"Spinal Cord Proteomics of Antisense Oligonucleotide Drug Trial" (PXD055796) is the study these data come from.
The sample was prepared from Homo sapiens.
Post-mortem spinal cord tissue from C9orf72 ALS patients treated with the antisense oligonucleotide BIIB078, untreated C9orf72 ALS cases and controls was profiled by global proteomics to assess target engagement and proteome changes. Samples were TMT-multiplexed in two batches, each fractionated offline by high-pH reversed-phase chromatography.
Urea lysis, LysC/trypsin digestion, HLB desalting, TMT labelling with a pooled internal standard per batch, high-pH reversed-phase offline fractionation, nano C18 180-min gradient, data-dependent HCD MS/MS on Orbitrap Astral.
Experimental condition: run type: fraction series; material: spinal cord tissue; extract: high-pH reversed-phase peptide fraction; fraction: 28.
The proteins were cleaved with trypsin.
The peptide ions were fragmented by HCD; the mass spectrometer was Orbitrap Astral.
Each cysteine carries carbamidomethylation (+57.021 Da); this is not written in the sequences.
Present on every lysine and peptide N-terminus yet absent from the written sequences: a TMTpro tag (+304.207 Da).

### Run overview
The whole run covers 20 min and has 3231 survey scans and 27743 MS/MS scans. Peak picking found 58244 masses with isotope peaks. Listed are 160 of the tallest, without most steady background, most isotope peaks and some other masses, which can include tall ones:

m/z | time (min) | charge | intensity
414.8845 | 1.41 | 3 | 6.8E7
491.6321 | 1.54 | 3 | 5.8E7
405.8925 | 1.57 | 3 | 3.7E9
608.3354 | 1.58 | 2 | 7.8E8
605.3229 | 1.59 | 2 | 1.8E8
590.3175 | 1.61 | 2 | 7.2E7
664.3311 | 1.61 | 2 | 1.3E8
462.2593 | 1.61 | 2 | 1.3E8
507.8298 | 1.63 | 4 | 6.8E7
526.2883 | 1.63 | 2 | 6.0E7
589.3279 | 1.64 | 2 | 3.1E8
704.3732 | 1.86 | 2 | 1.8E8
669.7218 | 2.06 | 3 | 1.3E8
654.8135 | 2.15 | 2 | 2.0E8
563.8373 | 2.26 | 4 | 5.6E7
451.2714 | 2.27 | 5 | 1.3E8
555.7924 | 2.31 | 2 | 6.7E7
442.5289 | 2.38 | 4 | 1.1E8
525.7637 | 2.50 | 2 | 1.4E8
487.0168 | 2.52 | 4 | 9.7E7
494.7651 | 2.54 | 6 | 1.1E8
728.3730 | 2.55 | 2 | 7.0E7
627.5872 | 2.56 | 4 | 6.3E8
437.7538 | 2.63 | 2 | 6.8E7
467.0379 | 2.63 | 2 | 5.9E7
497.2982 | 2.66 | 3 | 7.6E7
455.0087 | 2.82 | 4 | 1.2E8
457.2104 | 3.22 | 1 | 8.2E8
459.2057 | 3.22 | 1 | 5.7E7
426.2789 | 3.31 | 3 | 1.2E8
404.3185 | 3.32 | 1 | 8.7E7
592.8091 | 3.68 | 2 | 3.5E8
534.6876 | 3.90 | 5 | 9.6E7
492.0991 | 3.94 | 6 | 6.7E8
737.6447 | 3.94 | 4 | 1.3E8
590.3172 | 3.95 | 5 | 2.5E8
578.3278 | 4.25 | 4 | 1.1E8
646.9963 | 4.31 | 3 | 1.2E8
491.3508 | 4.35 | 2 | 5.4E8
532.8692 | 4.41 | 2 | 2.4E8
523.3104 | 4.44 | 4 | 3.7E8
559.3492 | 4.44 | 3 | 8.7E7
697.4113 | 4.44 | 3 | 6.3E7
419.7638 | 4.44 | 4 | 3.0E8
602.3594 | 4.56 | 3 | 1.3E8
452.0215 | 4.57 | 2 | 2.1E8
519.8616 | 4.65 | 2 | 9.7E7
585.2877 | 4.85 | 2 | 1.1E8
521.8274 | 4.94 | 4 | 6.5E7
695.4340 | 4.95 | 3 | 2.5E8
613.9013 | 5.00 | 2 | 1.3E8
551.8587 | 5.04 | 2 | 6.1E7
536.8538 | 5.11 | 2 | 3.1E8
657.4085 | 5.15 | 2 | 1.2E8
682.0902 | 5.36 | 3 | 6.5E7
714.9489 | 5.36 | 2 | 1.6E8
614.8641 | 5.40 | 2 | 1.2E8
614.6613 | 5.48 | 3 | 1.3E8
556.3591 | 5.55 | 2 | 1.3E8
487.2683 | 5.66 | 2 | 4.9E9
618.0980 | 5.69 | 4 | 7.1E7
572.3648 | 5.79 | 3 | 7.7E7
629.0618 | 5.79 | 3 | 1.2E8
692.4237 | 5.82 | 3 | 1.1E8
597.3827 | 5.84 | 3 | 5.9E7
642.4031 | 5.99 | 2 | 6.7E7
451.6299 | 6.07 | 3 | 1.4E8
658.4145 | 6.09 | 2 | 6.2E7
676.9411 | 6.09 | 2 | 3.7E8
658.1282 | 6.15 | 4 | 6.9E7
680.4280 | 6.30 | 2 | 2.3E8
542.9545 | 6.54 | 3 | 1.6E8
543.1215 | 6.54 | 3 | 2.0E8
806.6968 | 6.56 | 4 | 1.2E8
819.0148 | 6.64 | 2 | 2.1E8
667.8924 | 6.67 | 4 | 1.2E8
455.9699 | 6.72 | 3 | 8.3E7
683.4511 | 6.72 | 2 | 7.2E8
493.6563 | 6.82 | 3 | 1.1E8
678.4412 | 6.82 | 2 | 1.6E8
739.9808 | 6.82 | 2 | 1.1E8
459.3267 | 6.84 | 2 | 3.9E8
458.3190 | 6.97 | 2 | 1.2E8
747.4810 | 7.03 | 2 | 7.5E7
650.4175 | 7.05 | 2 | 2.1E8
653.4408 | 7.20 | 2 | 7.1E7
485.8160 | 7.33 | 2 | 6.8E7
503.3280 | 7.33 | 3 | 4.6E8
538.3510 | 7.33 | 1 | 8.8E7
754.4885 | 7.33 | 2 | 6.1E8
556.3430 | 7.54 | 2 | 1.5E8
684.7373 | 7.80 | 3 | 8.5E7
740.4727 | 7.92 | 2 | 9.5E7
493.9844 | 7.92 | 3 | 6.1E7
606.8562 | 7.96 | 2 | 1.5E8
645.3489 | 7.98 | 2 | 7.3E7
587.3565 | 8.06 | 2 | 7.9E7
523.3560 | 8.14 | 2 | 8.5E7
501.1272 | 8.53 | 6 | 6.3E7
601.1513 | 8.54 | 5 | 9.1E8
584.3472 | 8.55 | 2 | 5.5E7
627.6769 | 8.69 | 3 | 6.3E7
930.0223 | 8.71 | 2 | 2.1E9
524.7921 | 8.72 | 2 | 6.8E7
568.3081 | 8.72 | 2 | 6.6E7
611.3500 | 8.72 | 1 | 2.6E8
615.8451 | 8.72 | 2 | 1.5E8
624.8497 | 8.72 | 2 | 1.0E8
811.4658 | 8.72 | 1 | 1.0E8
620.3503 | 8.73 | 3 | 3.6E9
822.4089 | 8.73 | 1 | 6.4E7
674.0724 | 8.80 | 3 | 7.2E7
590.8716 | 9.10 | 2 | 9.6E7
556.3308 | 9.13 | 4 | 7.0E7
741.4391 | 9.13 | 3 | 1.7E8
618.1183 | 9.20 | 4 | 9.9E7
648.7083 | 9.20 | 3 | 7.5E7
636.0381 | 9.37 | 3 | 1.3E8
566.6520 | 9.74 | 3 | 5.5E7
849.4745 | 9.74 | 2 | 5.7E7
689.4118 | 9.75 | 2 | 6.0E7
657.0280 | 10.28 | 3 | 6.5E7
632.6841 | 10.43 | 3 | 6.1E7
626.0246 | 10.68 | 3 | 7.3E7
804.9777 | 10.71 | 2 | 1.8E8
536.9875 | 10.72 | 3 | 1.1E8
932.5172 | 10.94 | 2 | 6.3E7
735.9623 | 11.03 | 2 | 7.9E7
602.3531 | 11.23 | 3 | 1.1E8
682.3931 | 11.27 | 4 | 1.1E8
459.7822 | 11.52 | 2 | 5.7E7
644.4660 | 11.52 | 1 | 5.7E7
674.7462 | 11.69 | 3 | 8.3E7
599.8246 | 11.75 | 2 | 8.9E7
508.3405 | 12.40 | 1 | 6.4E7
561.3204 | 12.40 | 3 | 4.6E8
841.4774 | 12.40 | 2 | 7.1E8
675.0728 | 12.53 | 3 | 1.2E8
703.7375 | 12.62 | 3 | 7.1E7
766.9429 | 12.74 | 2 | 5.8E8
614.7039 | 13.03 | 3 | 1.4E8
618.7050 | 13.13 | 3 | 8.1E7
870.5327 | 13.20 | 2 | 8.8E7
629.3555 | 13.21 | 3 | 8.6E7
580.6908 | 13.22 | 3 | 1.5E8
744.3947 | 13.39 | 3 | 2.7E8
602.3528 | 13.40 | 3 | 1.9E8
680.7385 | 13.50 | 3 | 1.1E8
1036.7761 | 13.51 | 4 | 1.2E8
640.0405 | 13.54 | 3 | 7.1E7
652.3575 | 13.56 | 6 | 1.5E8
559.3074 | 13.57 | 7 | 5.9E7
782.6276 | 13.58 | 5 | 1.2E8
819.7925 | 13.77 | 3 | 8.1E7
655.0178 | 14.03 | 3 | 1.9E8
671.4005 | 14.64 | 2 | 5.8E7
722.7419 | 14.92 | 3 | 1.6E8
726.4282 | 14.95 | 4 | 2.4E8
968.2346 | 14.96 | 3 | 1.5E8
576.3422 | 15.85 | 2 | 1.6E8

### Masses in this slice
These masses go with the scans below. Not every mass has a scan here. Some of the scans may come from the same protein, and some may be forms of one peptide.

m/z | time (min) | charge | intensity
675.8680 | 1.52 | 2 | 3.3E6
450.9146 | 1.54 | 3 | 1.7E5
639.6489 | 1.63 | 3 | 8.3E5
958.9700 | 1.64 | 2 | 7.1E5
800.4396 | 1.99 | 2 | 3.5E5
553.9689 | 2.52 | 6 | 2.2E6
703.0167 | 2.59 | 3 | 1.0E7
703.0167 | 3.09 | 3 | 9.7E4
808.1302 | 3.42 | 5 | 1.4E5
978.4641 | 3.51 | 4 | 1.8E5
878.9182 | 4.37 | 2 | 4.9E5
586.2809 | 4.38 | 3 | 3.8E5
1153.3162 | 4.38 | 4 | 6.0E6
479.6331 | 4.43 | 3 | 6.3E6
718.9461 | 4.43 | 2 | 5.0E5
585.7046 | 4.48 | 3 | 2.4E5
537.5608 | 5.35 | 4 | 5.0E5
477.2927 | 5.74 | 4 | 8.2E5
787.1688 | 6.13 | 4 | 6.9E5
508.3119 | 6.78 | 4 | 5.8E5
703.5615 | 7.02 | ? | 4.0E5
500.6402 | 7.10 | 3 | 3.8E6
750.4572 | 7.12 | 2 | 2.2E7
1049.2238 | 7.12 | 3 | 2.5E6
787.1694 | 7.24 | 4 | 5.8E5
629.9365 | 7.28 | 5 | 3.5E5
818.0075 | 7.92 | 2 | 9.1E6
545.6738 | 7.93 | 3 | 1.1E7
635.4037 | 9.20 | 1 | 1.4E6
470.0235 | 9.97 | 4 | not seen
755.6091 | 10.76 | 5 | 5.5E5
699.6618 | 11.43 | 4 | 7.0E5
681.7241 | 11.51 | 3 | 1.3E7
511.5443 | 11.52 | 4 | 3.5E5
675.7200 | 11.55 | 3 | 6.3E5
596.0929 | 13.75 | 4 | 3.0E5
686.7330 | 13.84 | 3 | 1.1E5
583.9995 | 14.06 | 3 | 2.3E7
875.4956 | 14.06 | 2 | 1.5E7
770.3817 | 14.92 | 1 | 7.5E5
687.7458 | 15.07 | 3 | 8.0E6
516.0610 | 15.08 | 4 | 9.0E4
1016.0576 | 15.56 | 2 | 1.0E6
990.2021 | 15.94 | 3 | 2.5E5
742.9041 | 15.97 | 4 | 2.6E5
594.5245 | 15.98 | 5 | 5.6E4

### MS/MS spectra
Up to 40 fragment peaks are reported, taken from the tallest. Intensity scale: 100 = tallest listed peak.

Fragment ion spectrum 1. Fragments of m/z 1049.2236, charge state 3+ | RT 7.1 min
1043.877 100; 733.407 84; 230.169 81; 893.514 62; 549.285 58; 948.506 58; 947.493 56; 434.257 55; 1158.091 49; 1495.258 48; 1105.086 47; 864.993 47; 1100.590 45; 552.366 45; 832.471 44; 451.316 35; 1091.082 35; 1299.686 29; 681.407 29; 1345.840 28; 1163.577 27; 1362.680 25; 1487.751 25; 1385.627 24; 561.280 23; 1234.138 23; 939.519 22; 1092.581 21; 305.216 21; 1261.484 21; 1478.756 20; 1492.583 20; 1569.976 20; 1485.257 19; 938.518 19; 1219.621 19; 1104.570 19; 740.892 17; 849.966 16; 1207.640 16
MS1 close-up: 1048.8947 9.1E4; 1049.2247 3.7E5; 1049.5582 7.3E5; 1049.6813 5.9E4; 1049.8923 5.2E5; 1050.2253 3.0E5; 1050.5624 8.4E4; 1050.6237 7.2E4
Sequence: EDIAVN(+0.98)GEVEGKEEVEQETK - 85%; something unlisted - 15%
Fragment matches:
733.407 b4+
549.285 b2+
948.506 y11-H2O++
947.493 b6+
434.257 b1+
552.366 y2+
832.471 b5+
451.316 y1+
1091.082 y14-H2O++
681.407 y3+
1234.138 y17-NH3++
939.519 y5+ isotope
305.216 intact tag
938.518 y5+
1104.570 b15++

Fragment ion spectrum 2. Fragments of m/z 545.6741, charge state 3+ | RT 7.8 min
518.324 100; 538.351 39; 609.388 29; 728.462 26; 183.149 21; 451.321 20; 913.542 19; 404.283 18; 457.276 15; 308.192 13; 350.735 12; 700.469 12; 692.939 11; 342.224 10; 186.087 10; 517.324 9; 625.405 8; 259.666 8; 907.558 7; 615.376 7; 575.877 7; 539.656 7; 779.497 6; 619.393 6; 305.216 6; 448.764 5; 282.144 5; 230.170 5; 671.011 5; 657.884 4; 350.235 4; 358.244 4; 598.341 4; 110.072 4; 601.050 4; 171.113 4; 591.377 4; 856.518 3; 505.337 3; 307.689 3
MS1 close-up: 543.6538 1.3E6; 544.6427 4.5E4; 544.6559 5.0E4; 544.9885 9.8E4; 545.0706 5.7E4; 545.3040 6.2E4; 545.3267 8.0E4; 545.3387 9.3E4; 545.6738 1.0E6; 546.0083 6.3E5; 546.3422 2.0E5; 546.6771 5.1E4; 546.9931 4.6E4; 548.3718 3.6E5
Sequence: VNPIQGLASK - 99%
Fragment matches:
518.324 b2+
538.351 y2+
609.388 y3+
728.462 b4+
451.321 y1+
913.542 b6+
404.283 b1+
700.469 a4+
186.087 internal QG
907.558 y6+
615.376 b3+
779.497 y5+
305.216 intact tag
171.113 internal GL
591.377 y3-H2O+
856.518 b5+

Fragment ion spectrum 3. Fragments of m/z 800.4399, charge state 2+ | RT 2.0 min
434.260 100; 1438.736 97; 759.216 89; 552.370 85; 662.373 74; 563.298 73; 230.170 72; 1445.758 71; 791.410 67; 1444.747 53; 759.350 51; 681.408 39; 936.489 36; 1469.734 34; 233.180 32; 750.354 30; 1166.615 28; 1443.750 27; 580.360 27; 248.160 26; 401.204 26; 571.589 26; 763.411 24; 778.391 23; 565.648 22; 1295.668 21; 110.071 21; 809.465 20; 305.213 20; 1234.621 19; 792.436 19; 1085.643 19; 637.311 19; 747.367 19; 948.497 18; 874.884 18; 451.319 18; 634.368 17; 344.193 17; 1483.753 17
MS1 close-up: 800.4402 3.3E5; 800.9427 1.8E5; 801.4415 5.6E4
Relative to scan 1, the neutral mass is about 1545.78 Da lighter. Shared peaks include that scan's b1+, y1+, y2+ and y3+.
Sequence: EEVEQETK - 99%
Fragment matches:
434.260 b1+
552.370 y2+
662.373 b3+
563.298 b2+
791.410 b4+
681.408 y3+
1166.615 y7+
763.411 a4+
809.465 y4+
305.213 intact tag
792.436 y4-NH3+
451.319 y1+
634.368 a3+

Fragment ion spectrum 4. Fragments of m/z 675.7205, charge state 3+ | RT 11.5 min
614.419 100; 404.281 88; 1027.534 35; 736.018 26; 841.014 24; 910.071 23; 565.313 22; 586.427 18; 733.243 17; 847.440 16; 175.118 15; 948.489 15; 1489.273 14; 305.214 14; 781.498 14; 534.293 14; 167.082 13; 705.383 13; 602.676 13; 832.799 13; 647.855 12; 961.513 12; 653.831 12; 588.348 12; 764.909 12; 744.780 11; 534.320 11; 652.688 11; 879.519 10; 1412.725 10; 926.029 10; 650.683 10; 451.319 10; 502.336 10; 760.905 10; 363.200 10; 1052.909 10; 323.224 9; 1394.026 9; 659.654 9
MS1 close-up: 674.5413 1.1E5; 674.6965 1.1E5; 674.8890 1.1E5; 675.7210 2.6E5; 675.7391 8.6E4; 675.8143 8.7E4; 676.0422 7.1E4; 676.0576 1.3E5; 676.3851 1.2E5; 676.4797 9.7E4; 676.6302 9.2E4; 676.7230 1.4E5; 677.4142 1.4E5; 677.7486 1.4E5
Sequence: VPLPSLSPT(-18.01)MQAGTIAR - 20%; VPLPSLS(-18.01)PTMQAGTIAR - 5%; VPLPS(-18.01)LSPTMQAGTIAR - 5%; something unlisted - 70%
The doubt is over which residue is modified.
Fragment matches for the leading candidate:
614.419 b3+
404.281 b1+
1027.534 y10+
586.427 a3+
847.440 y8+
175.118 y1+
305.214 intact tag
588.348 y6+

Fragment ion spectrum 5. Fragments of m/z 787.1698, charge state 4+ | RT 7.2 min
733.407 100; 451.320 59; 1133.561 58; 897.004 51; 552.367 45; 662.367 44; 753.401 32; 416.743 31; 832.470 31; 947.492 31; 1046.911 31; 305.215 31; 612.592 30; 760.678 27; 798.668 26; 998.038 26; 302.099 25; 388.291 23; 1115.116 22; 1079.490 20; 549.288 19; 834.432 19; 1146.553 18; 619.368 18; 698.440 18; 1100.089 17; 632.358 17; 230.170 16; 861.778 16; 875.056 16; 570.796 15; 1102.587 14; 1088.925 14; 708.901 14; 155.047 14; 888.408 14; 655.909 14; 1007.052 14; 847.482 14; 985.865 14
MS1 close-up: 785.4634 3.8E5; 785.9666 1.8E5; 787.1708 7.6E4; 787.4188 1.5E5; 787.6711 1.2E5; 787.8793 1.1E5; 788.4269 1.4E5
The same neutral mass as scan 1, in a different charge state and at about the same time. The peaks in common include that scan's b2+, b4+, b5+, b6+, y1+ and y2+.
Sequence: EDIAVN(+0.98)GEVEGKEEVEQETK - 90%
Fragment matches:
733.407 b4+
451.320 y1+
1133.561 b8+
552.367 y2+
662.367 b3+
832.470 b5+
947.492 b6+
305.215 intact tag
998.038 y12-H2O++
302.099 internal N(+0.98)GE
549.288 b2+
619.368 internal EGK
1100.089 y14++
1007.052 y12++

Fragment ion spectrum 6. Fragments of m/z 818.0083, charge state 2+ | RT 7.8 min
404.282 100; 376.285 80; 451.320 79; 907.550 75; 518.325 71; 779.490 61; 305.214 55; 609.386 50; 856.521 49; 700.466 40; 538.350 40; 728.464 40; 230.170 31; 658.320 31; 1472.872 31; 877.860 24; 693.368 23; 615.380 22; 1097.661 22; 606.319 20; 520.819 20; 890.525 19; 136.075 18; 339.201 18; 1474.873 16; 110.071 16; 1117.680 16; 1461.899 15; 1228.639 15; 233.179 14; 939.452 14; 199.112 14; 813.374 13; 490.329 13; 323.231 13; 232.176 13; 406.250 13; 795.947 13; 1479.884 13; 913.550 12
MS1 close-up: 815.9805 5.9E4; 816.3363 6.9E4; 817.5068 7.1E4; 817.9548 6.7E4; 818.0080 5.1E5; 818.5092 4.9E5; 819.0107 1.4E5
The same neutral mass as scan 2, at another charge and at about the same time. Recurring here: scan 2's b4+, b5+, b6+, y1+, y2+, y3+, y5+ and y6+.
Sequence: VNPIQGLASK - 99%
Fragment matches:
404.282 b1+
376.285 a1+
451.320 y1+
907.550 y6+
518.325 b2+
779.490 y5+
305.214 intact tag
609.386 y3+
856.521 b5+
700.466 a4+
538.350 y2+
728.464 b4+
615.380 b3+
1097.661 b8+
890.525 y6-NH3+
339.201 internal PIQ
1117.680 y8+
490.329 a2+
913.550 b6+

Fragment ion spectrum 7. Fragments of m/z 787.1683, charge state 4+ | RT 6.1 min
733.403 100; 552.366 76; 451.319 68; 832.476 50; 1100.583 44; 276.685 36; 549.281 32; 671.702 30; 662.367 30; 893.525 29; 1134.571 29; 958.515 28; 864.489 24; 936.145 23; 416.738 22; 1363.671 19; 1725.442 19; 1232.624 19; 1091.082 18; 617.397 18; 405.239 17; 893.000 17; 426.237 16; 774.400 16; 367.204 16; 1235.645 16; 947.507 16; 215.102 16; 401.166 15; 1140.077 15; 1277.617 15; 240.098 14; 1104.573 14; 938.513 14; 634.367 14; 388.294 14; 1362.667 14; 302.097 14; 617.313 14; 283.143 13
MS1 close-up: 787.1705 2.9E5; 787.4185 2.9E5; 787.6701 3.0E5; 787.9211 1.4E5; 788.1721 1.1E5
The same neutral mass as scan 1, in a different charge state. Recurring here: scan 1's b2+, b4+, b5+, b6+, b15++, y1+, y2+ and y5+.
Sequence: EDIAVN(+0.98)GEVEGKEEVEQETK - 95%
Fragment matches:
733.403 b4+
552.366 y2+
451.319 y1+
832.476 b5+
276.685 y2++
549.281 b2+
671.702 y12+++
662.367 b3+
864.489 y9++
1232.624 b9+
1091.082 y14-H2O++
405.239 y4++
893.000 y10++
947.507 b6+
215.102 internal VN(+0.98)
401.166 internal VN(+0.98)GE
1104.573 b15++
938.513 y5+
634.367 a3+
302.097 internal N(+0.98)GE

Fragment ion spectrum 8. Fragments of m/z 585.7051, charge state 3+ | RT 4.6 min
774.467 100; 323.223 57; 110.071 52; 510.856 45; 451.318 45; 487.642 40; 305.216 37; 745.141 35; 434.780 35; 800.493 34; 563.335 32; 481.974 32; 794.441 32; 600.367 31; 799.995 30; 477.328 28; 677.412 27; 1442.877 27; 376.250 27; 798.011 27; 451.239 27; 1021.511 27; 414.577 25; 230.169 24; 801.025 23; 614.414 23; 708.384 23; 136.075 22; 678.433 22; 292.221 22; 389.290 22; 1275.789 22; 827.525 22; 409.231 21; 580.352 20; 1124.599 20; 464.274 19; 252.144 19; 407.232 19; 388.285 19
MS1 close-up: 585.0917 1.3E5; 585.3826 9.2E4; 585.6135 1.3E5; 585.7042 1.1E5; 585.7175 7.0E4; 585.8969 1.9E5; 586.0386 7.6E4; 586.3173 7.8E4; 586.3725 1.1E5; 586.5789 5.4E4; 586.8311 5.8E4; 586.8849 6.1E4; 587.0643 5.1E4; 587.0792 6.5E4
Sequence: MKIPPEK - 99%
Fragment matches:
774.467 y4+
451.318 y1+
305.216 intact tag
434.780 b2++
563.335 y2-NH3+
677.412 y3+

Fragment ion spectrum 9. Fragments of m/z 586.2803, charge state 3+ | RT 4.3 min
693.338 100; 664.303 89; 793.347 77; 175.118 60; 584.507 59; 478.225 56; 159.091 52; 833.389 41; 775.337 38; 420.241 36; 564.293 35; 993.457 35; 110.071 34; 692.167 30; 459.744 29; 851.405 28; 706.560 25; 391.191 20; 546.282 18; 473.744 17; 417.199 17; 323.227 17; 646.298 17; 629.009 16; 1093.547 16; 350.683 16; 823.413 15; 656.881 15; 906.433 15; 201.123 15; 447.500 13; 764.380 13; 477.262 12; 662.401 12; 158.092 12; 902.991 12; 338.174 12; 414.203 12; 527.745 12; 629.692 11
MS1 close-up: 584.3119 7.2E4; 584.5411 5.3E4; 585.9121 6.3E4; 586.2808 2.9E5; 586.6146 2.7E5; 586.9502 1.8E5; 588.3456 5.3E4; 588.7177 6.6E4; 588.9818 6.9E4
Sequence: DGSEASLEWSSER - 99%
Fragment matches:
693.338 b4+
664.303 y5+
793.347 y6+
175.118 y1+
478.225 y4+
159.091 immonium W
833.389 b6-H2O+
775.337 y6-H2O+
420.241 b1+
564.293 b3+
993.457 y8+
851.405 b6+
391.191 y3+
546.282 b3-H2O+
646.298 y5-H2O+
1093.547 b8+
823.413 a6+
906.433 y7+
201.123 internal SL
764.380 b5+
477.262 b2+
158.092 y1-NH3+

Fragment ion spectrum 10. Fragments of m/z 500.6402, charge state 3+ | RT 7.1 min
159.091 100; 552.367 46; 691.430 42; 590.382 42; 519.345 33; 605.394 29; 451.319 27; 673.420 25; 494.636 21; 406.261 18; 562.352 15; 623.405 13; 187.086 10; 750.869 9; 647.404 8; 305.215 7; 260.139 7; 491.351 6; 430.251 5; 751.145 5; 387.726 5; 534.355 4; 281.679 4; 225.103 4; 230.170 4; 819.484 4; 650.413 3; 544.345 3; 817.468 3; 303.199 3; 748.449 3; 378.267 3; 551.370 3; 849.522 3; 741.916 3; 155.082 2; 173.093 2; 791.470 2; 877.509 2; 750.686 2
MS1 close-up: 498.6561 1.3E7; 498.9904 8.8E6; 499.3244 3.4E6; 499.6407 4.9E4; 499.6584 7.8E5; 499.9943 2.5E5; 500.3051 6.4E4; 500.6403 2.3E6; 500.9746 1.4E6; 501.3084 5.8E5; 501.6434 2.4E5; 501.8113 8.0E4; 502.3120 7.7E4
Sequence: TLATWATK - 99%
Fragment matches:
159.091 immonium W
552.367 y2+
691.430 b4+
590.382 b3+
519.345 b2+
605.394 y3-H2O+
451.319 y1+
673.420 b4-H2O+
494.636 precursor-H2O+++
406.261 b1+
623.405 y3+
305.215 intact tag
491.351 a2+
534.355 y2-H2O+
303.199 y3-H2O++
378.267 a1+
155.082 internal AT-H2O
173.093 internal AT
791.470 y4-H2O+
877.509 b5+

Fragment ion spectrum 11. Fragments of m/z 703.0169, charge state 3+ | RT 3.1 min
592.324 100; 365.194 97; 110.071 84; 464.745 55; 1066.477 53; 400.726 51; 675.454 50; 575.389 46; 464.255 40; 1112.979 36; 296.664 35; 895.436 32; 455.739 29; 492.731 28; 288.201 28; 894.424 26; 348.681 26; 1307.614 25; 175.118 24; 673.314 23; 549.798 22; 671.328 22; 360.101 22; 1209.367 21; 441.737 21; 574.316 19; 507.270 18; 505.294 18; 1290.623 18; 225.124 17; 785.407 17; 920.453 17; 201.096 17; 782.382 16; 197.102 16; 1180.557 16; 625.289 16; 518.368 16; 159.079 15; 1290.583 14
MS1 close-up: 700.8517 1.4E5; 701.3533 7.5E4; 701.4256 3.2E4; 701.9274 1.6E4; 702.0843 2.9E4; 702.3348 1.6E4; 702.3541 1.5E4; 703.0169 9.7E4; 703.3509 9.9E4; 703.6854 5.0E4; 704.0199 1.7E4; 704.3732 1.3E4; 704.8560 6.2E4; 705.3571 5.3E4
Sequence: Q(+0.98)ASHAQLGDAYDQEIR - 95%
Fragment matches:
592.324 b3+
365.194 b4++
110.071 immonium H
464.745 b6++
1066.477 y9+
455.739 b6-H2O++
288.201 y2+
894.424 y7+
1307.614 y11+
175.118 y1+
549.798 b8++
574.316 b3-H2O+
505.294 b2+
1290.583 y11-NH3+

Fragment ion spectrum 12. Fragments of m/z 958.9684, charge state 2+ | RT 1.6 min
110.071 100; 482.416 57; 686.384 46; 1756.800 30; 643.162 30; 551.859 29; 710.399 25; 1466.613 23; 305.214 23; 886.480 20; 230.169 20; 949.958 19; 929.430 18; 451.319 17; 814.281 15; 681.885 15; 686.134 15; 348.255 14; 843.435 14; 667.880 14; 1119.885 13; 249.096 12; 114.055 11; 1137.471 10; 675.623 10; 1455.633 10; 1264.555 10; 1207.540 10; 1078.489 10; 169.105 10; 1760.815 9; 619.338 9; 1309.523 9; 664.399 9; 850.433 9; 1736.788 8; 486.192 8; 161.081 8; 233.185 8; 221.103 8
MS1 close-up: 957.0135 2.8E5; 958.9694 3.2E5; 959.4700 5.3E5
Sequence: AGGEGGSEEEGSDK - 90%
Fragment matches:
710.399 y4+
1466.613 b13+
305.214 intact tag
949.958 precursor-H2O++
451.319 y1+
348.255 a1+
1264.555 b11+
1207.540 b10+
1078.489 b9+
619.338 b4+

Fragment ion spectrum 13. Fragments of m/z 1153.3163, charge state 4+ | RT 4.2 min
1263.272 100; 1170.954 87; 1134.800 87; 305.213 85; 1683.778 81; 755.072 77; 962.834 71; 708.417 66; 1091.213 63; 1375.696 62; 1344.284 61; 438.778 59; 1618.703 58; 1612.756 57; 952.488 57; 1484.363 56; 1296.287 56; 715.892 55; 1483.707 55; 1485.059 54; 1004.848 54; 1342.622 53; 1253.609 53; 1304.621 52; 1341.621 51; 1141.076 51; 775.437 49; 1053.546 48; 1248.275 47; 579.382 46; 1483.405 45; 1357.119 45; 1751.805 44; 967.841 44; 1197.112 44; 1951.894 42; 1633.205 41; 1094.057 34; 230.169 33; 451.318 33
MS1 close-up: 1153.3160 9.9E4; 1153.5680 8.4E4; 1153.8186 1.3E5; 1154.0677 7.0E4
Sequence: ATAPEVKEEEGEKEEEEGQEEEEEEDEGAK as its M+1 isotope - 60%; something unlisted - 40%
Fragment matches:
305.213 intact tag
708.417 y4+
1344.284 b27+++
952.488 y6+
1004.848 b19+++
579.382 y3+
1357.119 y18-H2O++
451.318 y1+

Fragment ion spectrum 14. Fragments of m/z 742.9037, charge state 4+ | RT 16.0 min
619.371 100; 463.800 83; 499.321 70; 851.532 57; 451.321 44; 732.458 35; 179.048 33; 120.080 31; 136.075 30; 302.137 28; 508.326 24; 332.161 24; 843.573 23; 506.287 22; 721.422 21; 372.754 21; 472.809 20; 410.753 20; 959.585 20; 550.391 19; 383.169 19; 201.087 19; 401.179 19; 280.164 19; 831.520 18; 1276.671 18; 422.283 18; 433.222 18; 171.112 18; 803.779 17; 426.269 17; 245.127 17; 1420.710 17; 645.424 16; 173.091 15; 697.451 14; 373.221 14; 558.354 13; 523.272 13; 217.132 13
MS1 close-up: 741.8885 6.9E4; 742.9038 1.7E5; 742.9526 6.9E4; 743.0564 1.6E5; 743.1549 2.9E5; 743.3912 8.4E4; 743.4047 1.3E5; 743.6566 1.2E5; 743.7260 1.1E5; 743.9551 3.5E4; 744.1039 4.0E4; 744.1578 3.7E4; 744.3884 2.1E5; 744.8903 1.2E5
Sequence: SNIIVGADSDPFSSFYLPGFVK - 90%
Fragment matches:
619.371 b3+
851.532 y5+
451.321 y1+
732.458 b4+
120.080 immonium F
136.075 immonium Y
332.161 internal PFS
506.287 b2+
959.585 b7+
550.391 y2+
831.520 b5+
1276.671 b10+
426.269 y5++
245.127 internal PF
697.451 y3+
217.132 internal PF-CO

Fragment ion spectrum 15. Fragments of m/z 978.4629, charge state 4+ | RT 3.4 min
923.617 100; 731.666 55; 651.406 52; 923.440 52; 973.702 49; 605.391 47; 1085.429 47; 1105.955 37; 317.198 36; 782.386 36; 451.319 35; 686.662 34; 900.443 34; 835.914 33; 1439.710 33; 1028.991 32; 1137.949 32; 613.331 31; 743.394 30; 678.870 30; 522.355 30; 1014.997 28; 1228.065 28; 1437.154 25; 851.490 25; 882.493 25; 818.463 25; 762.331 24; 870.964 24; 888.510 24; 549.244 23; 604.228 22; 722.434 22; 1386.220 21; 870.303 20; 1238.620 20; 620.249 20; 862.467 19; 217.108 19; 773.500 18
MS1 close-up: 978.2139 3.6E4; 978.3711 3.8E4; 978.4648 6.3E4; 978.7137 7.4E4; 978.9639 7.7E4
Sequence: EGSSEKEEGEQEEGETEAEAEGEEAEAK as its M+1 isotope - 90%
Fragment matches:
651.406 y3+
973.702 precursor-H2O++++
317.198 y3-H2O++
451.319 y1+
835.914 b10++
1028.991 b13++
522.355 y2+
1228.065 b17-H2O++
1437.154 b21++
851.490 y5+
722.434 y4+

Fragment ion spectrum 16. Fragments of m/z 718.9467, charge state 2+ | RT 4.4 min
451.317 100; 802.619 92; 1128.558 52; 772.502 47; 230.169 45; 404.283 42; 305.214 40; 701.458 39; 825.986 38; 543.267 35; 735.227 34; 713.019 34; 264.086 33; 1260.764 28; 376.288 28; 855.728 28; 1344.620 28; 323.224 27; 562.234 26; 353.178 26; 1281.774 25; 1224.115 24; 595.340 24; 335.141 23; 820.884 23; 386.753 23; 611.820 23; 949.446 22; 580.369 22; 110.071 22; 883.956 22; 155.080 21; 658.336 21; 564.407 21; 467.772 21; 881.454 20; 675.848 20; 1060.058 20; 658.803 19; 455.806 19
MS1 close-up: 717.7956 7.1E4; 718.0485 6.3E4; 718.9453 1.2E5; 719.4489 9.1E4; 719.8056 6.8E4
Sequence: VFNAHIK - 98%
Fragment matches:
451.317 y1+
772.502 y4+
404.283 b1+
305.214 intact tag
701.458 y3+
376.288 a1+
386.753 y4++
110.071 immonium H
564.407 y2+

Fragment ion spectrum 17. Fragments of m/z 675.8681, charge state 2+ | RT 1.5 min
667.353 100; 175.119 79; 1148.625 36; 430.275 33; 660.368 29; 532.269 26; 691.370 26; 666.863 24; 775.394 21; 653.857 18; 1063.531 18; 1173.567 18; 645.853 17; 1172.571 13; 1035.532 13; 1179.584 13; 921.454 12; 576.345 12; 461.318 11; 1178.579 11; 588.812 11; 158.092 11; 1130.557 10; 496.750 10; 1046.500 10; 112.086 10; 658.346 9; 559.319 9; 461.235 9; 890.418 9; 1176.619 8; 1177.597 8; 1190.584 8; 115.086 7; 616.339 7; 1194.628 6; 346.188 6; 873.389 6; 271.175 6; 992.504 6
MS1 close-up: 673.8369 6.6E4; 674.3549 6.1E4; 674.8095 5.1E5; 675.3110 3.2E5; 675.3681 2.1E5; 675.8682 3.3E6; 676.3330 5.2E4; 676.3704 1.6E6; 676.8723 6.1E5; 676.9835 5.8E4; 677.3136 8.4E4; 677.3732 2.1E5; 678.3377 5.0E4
Sequence: RDDTEAAIR - 99%
Fragment matches:
667.353 precursor-NH3++
175.119 y1+
1148.625 a8+
430.275 y4+
660.368 y6+
532.269 b7++
691.370 b3+
666.863 precursor-H2O++
775.394 y7+
1063.531 b7+
1035.532 a7+
921.454 b5+
576.345 b2+
461.318 b1+
588.812 b8++
158.092 y1-NH3+
496.750 b6++
1046.500 b7-NH3+
112.086 immonium R-NH3
559.319 y5+
461.235 b5++
890.418 y8+
1176.619 b8+
873.389 y8-NH3+
271.175 y2-NH3+
992.504 b6+

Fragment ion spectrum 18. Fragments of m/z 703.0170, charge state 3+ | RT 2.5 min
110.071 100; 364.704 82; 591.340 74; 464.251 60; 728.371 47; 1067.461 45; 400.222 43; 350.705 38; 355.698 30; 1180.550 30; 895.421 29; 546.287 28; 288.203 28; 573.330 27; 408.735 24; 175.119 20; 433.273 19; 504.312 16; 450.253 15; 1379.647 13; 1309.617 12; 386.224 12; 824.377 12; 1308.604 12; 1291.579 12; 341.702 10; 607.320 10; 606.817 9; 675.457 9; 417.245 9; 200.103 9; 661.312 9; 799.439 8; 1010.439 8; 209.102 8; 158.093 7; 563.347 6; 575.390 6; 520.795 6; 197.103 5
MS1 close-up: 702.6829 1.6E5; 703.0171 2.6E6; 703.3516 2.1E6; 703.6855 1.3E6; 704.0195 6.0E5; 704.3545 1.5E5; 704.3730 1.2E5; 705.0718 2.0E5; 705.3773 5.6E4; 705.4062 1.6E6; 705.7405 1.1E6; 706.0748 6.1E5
Sequence: QASHAQLGDAYDQ(+0.98)EIR - 99%
Fragment matches:
110.071 immonium H
364.704 b4++
591.340 b3+
464.251 b6++
1067.461 y9+
400.222 b5++
355.698 b4-H2O++
1180.550 y10+
895.421 y7+
546.287 y4+
288.203 y2+
573.330 b3-H2O+
175.119 y1+
433.273 b1+
504.312 b2+
1379.647 y12+
1309.617 y11+ isotope
824.377 y6+
1308.604 y11+
1291.579 y11-NH3+
607.320 b9++ isotope
606.817 b9++
417.245 y3+
200.103 internal AQ
661.312 y5+
799.439 b5+
1010.439 y8+
209.102 internal HA
158.093 y1-NH3+
563.347 a3+
520.795 b7++

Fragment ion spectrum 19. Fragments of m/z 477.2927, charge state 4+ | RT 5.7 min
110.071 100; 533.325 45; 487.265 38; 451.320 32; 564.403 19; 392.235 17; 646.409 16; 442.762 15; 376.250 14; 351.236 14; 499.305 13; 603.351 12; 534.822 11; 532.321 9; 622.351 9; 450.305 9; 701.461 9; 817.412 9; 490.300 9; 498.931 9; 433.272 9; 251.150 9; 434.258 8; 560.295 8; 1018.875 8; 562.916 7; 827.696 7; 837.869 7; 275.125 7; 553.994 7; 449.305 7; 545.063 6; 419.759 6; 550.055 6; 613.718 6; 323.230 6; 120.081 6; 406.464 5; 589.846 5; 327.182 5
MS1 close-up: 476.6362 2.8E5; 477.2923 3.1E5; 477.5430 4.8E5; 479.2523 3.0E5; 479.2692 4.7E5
Sequence: LDIHTLAHHLK - 99%
Fragment matches:
110.071 immonium H
533.325 b2+
451.320 y1+
564.403 y2+
392.235 b4++
646.409 b3+
442.762 b5++
351.236 y3++
499.305 b6++
603.351 b8++
534.822 b7++
701.461 y3+
490.300 b6-H2O++
251.150 internal IH
275.125 internal HH

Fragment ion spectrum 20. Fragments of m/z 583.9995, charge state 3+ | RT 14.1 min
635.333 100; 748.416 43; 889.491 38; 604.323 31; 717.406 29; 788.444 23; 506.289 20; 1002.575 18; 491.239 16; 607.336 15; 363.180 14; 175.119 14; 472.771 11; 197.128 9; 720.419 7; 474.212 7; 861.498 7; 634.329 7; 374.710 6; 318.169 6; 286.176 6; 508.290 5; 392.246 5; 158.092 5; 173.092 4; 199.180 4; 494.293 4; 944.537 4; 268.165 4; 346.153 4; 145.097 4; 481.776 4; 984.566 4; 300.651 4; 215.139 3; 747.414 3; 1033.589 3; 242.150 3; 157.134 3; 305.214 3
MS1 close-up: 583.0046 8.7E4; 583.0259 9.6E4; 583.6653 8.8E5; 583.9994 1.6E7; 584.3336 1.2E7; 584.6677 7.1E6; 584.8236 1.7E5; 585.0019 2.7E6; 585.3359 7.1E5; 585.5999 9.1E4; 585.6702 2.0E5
Sequence: SNEILTAIIQGMR - 99%
Fragment matches:
635.333 b3+
748.416 b4+
889.491 y8+
604.323 y5+
717.406 y6+
788.444 y7+
506.289 b2+
1002.575 y9+
491.239 y4+
607.336 a3+
363.180 y3+
175.119 y1+
197.128 internal LT-H2O
720.419 a4+
474.212 y4-NH3+
861.498 b5+
286.176 internal LTA
392.246 b1+
158.092 y1-NH3+
173.092 internal TA
944.537 b6-H2O+
268.165 internal LTA-H2O
346.153 y3-NH3+
145.097 internal TA-CO
984.566 y9-H2O+
215.139 internal LT
1033.589 b7+
242.150 internal IQ
305.214 intact tag

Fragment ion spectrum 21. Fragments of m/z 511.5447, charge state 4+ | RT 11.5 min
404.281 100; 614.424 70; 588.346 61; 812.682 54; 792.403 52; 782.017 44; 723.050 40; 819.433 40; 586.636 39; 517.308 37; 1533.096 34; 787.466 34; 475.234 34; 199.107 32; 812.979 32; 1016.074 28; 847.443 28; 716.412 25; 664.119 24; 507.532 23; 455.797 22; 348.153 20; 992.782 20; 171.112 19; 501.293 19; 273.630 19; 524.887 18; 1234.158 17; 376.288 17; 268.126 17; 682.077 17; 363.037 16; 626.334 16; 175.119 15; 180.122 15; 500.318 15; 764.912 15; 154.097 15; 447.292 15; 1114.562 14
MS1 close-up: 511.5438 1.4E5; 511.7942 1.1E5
Sequence: VPLPSLSPTMQAGTIAR - 99%
Fragment matches:
404.281 b1+
614.424 b3+
588.346 y6+
517.308 y5+
847.443 y8+
716.412 y7+
376.288 a1+
175.119 y1+
180.122 y3++
1114.562 y11-H2O+

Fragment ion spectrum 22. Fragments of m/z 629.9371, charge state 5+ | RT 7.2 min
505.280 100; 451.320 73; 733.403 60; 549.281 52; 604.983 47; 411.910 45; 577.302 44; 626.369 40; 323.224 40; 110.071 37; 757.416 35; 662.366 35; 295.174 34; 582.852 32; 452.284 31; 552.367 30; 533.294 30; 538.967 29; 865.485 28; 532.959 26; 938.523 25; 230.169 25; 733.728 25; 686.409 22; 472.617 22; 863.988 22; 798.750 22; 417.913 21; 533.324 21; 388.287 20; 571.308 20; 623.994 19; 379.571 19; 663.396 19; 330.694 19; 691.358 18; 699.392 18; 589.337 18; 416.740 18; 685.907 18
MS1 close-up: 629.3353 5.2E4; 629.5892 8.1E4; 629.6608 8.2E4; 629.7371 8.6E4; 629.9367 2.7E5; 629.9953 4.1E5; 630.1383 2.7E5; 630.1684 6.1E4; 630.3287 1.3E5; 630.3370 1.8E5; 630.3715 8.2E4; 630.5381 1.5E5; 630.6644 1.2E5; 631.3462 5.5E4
The same neutral mass as scan 1, at another charge and at about the same time. Shared peaks include scan 1's b2+, b4+, y1+ and y2+.
Sequence: EDIAVN(+0.98)GEVEGKEEVEQETK - 90%
Fragment matches:
451.320 y1+
733.403 b4+
549.281 b2+
662.366 b3+
552.367 y2+
733.728 y14+++
663.396 y3-H2O+

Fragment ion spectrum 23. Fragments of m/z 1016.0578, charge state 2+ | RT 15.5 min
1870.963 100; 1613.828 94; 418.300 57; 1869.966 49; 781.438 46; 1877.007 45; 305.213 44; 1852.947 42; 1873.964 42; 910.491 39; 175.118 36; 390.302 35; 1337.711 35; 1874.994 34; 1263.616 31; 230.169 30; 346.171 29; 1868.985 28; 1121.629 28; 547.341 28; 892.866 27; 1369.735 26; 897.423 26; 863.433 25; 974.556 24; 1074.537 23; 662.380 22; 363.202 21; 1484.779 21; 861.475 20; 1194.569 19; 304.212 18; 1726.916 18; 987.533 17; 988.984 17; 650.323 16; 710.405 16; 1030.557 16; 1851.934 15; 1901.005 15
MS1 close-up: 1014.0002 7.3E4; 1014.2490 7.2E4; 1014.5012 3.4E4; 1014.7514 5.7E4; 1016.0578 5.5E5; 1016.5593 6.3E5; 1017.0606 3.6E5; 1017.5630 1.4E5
Sequence: IEFSEFIQALSVTSR - 99%
Fragment matches:
1613.828 y14+
418.300 b1+
781.438 b4+
305.213 intact tag
910.491 b5+
175.118 y1+
390.302 a1+
1337.711 y12+
346.171 y3-NH3+
1121.629 y10+
547.341 b2+
1369.735 b9+
974.556 y9+
662.380 y6+
363.202 y3+
1484.779 y13+
861.475 y8+

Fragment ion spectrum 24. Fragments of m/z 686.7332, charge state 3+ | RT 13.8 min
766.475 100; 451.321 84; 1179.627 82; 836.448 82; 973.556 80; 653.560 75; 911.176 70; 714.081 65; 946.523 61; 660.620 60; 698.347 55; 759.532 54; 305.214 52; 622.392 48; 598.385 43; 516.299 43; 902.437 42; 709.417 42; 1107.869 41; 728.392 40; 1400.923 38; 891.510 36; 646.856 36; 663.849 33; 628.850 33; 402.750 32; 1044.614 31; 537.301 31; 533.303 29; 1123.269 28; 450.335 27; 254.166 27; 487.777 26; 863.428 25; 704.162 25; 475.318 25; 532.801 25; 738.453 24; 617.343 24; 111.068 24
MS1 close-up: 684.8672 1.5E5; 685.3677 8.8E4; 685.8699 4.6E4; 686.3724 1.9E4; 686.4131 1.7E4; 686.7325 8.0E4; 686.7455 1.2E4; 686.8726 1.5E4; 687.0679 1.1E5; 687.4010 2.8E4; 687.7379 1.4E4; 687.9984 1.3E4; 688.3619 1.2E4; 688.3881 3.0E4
Sequence: GLFSLNQDIPAFK - 99%
Fragment matches:
766.475 y4+
451.321 y1+
1179.627 b8+
305.214 intact tag
598.385 y2+
709.417 b4+
475.318 b2+

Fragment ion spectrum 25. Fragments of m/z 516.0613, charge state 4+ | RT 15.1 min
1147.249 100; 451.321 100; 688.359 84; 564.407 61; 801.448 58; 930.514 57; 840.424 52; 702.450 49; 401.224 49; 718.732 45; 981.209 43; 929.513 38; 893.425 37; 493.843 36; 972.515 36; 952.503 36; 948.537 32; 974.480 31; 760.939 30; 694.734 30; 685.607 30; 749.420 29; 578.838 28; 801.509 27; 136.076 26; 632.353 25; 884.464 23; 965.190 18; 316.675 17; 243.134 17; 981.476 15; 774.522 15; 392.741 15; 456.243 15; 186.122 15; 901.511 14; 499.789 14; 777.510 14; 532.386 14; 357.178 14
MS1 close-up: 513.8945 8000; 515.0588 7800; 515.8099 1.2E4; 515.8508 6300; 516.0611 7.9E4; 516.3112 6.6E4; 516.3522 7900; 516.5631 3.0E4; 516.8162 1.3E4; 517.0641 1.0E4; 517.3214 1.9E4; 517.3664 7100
Sequence: YYGLQILENVIK - 99%
Fragment matches:
451.321 y1+
688.359 b3+
564.407 y2+
801.448 b4+
929.513 b5+
136.076 immonium Y
456.243 internal LENV
901.511 a5+
777.510 y4+
357.178 internal LEN

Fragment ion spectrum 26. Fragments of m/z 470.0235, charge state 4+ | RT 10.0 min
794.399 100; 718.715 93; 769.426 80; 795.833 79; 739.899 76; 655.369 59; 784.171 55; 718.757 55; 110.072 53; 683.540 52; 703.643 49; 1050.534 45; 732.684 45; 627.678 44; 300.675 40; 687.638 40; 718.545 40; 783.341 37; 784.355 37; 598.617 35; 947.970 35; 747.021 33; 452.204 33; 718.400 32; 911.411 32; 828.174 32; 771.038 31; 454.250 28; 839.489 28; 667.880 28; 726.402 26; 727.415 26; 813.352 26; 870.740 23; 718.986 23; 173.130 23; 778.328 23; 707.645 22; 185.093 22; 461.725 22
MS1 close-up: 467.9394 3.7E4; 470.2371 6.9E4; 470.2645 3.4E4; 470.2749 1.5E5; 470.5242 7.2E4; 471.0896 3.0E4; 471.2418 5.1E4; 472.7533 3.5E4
Sequence: EGHLPSLLAMIHVR - 60%; something unlisted - 40%
Fragment matches:
655.369 y5+
110.072 immonium H
454.250 b6-H2O++
839.489 y7+
726.402 y6+

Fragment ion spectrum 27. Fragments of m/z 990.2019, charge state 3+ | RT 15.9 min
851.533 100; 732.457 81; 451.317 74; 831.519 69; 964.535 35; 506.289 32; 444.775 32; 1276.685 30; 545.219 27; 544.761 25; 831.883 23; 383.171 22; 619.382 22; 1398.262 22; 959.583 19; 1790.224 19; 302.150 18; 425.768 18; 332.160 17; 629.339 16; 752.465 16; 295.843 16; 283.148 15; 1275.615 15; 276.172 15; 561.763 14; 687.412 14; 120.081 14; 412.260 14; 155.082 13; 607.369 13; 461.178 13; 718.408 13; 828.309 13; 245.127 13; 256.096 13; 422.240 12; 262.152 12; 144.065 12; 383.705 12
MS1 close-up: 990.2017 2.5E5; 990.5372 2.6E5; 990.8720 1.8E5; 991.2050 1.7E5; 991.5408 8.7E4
The same neutral mass as scan 14, at another charge and at about the same time. Shared peaks include scan 14's b2+, b3+, b4+, b5+, b7+, b10+, y1+ and y5+.
Sequence: SNIIVGADSDPFSSFYLPGFVK - 90%
Fragment matches:
851.533 y5+
732.457 b4+
451.317 y1+
831.519 b5+
506.289 b2+
1276.685 b10+
619.382 b3+
959.583 b7+
302.150 internal PGF
332.160 internal PFS
120.081 immonium F
155.082 internal PG
245.127 internal PF

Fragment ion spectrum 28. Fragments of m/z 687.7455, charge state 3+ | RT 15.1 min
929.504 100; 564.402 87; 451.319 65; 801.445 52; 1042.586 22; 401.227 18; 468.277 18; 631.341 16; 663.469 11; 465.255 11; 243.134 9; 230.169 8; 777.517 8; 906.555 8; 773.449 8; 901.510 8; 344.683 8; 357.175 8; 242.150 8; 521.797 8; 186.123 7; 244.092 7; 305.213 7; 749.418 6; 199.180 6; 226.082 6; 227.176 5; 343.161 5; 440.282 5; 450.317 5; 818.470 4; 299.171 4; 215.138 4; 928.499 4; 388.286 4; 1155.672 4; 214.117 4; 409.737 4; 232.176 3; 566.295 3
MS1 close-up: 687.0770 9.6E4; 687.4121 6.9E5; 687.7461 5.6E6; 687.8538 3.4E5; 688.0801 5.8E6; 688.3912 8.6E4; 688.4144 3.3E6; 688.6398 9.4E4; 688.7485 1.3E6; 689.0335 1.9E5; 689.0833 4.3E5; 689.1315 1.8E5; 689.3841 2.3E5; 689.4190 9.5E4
The same neutral mass as scan 25, in a different charge state and at about the same time. The peaks in common include scan 25's b4+, b5+, y1+, y2+ and y4+.
Sequence: YYGLQILENVIK - 99%
Fragment matches:
929.504 b5+
564.402 y2+
451.319 y1+
801.445 b4+
1042.586 b6+
468.277 b1+
631.341 b2+
663.469 y3+
243.134 internal LE
777.517 y4+
906.555 y5+
773.449 a4+
901.510 a5+
357.175 internal LEN
242.150 internal LQ
186.123 internal NV-CO
244.092 internal EN
305.213 intact tag
199.180 internal IL-CO
226.082 internal EN-H2O
227.176 internal IL
343.161 internal ENV
440.282 a1+
299.171 internal GLQ
215.138 internal LE-CO
1155.672 b7+
214.117 internal NV

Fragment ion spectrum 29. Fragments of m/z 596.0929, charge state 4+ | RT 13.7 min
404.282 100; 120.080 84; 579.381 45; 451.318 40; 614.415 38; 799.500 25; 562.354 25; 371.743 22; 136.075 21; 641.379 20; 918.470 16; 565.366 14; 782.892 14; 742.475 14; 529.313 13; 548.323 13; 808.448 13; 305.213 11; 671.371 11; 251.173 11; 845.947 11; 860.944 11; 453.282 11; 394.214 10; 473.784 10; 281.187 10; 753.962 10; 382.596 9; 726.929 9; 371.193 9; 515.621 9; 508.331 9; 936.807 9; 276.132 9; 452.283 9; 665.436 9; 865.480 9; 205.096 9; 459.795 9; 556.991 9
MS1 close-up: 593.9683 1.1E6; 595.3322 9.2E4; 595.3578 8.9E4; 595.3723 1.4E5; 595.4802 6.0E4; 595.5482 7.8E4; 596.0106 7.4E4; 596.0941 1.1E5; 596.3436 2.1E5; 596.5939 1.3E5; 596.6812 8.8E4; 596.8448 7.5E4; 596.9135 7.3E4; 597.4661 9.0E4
Sequence: VPLQGFAALEGMNGIQK - 90%
Fragment matches:
404.282 b1+
120.080 immonium F
579.381 y2+
451.318 y1+
614.415 b3+
799.500 b5+
562.354 y2-NH3+
742.475 b4+
305.213 intact tag
371.193 internal ALEG
276.132 internal GFA
205.096 internal GF

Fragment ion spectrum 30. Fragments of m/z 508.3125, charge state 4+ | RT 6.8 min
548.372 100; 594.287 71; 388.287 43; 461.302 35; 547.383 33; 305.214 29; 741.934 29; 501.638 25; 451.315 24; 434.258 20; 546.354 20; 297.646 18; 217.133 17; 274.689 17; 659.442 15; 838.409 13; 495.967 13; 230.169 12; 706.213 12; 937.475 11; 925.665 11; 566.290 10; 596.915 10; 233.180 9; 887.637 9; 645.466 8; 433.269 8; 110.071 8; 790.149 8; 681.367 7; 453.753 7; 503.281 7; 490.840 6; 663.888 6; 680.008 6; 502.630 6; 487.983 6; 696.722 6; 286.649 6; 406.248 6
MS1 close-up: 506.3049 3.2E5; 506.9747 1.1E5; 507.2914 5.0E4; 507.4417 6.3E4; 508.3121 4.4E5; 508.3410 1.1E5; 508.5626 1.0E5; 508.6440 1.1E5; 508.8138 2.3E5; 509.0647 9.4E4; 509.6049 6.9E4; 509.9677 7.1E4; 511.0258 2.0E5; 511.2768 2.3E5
Sequence: ECPFVIKPK - 99%
Fragment matches:
548.372 y2+
594.287 b2+
547.383 y4++
305.214 intact tag
741.934 b7++
451.315 y1+
434.258 b1+
274.689 y2++
838.409 b4+
937.475 b5+
566.290 a2+
596.915 y5++
490.840 y3++

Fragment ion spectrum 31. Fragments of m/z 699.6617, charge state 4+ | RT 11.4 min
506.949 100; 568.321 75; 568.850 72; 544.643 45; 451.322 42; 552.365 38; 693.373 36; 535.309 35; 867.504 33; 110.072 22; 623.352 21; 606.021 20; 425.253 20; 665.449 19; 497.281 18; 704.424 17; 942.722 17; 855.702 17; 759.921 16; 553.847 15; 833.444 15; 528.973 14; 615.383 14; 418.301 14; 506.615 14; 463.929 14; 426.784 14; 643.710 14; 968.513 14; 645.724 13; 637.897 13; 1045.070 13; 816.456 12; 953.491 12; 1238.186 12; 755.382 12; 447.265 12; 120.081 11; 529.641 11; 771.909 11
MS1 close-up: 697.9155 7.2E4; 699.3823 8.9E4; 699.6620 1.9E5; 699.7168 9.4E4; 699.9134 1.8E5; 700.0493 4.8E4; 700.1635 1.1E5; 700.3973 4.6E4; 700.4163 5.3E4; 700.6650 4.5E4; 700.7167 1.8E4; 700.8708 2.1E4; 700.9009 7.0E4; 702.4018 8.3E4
Sequence: KN(+0.98)GGLGHMNIALLSDLTK - 90%
Fragment matches:
506.949 b9+++
568.321 b11+++
568.850 b6++
544.643 b10+++
451.322 y1+
552.365 y2+
867.504 y5+
110.072 immonium H
606.021 b12+++
425.253 b7+++
665.449 y3+
759.921 b9++
643.710 b13+++
816.456 b10++

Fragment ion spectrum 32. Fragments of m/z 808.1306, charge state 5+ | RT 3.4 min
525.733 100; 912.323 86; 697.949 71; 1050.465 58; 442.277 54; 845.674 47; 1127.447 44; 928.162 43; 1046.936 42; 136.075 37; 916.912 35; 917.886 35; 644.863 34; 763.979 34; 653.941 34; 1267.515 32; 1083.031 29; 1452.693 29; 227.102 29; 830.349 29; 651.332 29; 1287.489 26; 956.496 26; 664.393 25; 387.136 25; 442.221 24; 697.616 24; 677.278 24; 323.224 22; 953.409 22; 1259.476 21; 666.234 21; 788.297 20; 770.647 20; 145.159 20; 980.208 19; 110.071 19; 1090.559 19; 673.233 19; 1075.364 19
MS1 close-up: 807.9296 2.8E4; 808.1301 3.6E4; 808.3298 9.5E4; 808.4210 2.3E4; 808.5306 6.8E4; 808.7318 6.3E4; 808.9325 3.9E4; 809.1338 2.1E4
Sequence: HFVCDHDRDCADGSDESPECEYPTCGPSEFR as its M+1 isotope - 60%; something unlisted - 40%
Fragment matches:
525.733 y9++
697.949 b15+++
1050.465 y9+
442.277 b1+
136.075 immonium Y
1267.515 b19++
953.409 y8+
110.071 immonium H

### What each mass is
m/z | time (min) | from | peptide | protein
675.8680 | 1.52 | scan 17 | RDDTEAAIR | NEFM
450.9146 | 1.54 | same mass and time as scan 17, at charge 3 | RDDTEAAIR | NEFM
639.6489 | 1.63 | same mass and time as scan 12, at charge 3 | AGGEGGSEEEGSDK | NEFM
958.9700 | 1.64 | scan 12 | AGGEGGSEEEGSDK | NEFM
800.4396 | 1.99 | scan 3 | EEVEQETK | NEFM
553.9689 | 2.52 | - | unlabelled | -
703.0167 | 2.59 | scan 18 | QASHAQLGDAYDQ(+0.98)EIR | NEFM
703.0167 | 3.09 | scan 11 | Q(+0.98)ASHAQLGDAYDQEIR | NEFM
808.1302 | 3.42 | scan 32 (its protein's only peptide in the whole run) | HFVCDHDRDCADGSDESPECEYPTCGPSEFR as its M+1 isotope (uncertain) | LRP1, if the peptide is right (rests on one peptide)
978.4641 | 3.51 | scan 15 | EGSSEKEEGEQEEGETEAEAEGEEAEAK as its M+1 isotope | NEFM
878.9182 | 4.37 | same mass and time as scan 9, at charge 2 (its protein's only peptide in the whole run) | DGSEASLEWSSER | LAMC1 (rests on one peptide)
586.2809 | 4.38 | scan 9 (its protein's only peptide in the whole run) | DGSEASLEWSSER | LAMC1 (rests on one peptide)
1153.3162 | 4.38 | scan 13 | ATAPEVKEEEGEKEEEEGQEEEEEEDEGAK as its M+1 isotope (uncertain) | NEFM, if the peptide is right
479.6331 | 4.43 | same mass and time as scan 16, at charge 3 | VFNAHIK | DLAT
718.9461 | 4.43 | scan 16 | VFNAHIK | DLAT
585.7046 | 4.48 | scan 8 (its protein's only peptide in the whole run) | MKIPPEK | DYNC1LI2 (rests on one peptide)
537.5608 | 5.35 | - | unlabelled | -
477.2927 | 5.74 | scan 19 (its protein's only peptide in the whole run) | LDIHTLAHHLK | GAPVD1 (rests on one peptide)
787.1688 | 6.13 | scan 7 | EDIAVN(+0.98)GEVEGKEEVEQETK | NEFM
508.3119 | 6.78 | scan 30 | ECPFVIKPK | HUWE1
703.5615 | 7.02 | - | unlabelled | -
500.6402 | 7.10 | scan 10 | TLATWATK | KPNB1
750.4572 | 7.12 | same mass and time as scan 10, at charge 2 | TLATWATK | KPNB1
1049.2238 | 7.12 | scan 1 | EDIAVN(+0.98)GEVEGKEEVEQETK | NEFM
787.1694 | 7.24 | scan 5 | EDIAVN(+0.98)GEVEGKEEVEQETK | NEFM
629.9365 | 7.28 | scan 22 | EDIAVN(+0.98)GEVEGKEEVEQETK | NEFM
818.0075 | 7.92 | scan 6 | VNPIQGLASK | COX4I1
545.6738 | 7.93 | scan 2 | VNPIQGLASK | COX4I1
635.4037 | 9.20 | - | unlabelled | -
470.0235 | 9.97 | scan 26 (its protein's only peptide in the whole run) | EGHLPSLLAMIHVR (uncertain) | SLC7A10, if the peptide is right (rests on one peptide)
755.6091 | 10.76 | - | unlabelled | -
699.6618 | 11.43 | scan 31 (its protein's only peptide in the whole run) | KN(+0.98)GGLGHMNIALLSDLTK | PRDX3 (rests on one peptide)
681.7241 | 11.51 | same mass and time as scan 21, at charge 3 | VPLPSLSPTMQAGTIAR | DLAT
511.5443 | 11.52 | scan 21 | VPLPSLSPTMQAGTIAR | DLAT
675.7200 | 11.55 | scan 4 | VPLPSLSPT(-18.01)MQAGTIAR (only a guess) | DLAT, if the peptide is right
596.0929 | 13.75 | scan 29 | VPLQGFAALEGMNGIQK | HUWE1
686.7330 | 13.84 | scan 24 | GLFSLNQDIPAFK | XPO1
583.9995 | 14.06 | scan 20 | SNEILTAIIQGMR | KPNB1
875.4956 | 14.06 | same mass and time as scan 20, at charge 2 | SNEILTAIIQGMR | KPNB1
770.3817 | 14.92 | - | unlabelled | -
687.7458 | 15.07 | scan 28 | YYGLQILENVIK | XPO1
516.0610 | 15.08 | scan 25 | YYGLQILENVIK | XPO1
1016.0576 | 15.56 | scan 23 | IEFSEFIQALSVTSR | NCS1
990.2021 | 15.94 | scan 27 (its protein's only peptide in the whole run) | SNIIVGADSDPFSSFYLPGFVK | PSMD5 (rests on one peptide)
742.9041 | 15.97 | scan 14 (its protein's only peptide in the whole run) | SNIIVGADSDPFSSFYLPGFVK | PSMD5 (rests on one peptide)
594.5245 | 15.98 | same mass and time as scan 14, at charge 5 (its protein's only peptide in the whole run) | SNIIVGADSDPFSSFYLPGFVK | PSMD5 (rests on one peptide)

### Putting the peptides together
- Scans 1, 3, 5, 7, 11, 12, 15, 17, 18 and 22: 6 peptides of Neurofilament medium polypeptide (NEFM, P07197). These scans cover residues 140-155, 196-204, 556-583, 777-790 and 798-817 of its 916 residues. Scan 13 may belong here too.
- Scans 10 and 20: 2 peptides of Importin subunit beta-1 (KPNB1, Q14974). These scans cover residues 170-182 and 860-867 of its 876 residues.
- Scans 16 and 21: 2 peptides of Dihydrolipoyllysine-residue acetyltransferase component of pyruvate dehydrogenase complex, mitochondrial (DLAT, P10515). These scans cover residues 94-110 and 526-532 of its 647 residues. Scan 4 may belong here too.
- Scans 24, 25 and 28: 2 peptides of Exportin-1 (XPO1, O14980). These scans cover residues 77-88 and 1000-1012 of its 1071 residues.
- Scans 29 and 30: 2 peptides of E3 ubiquitin-protein ligase HUWE1 (HUWE1, Q7Z6Z7). These scans cover residues 470-478 and 4306-4322 of its 4374 residues.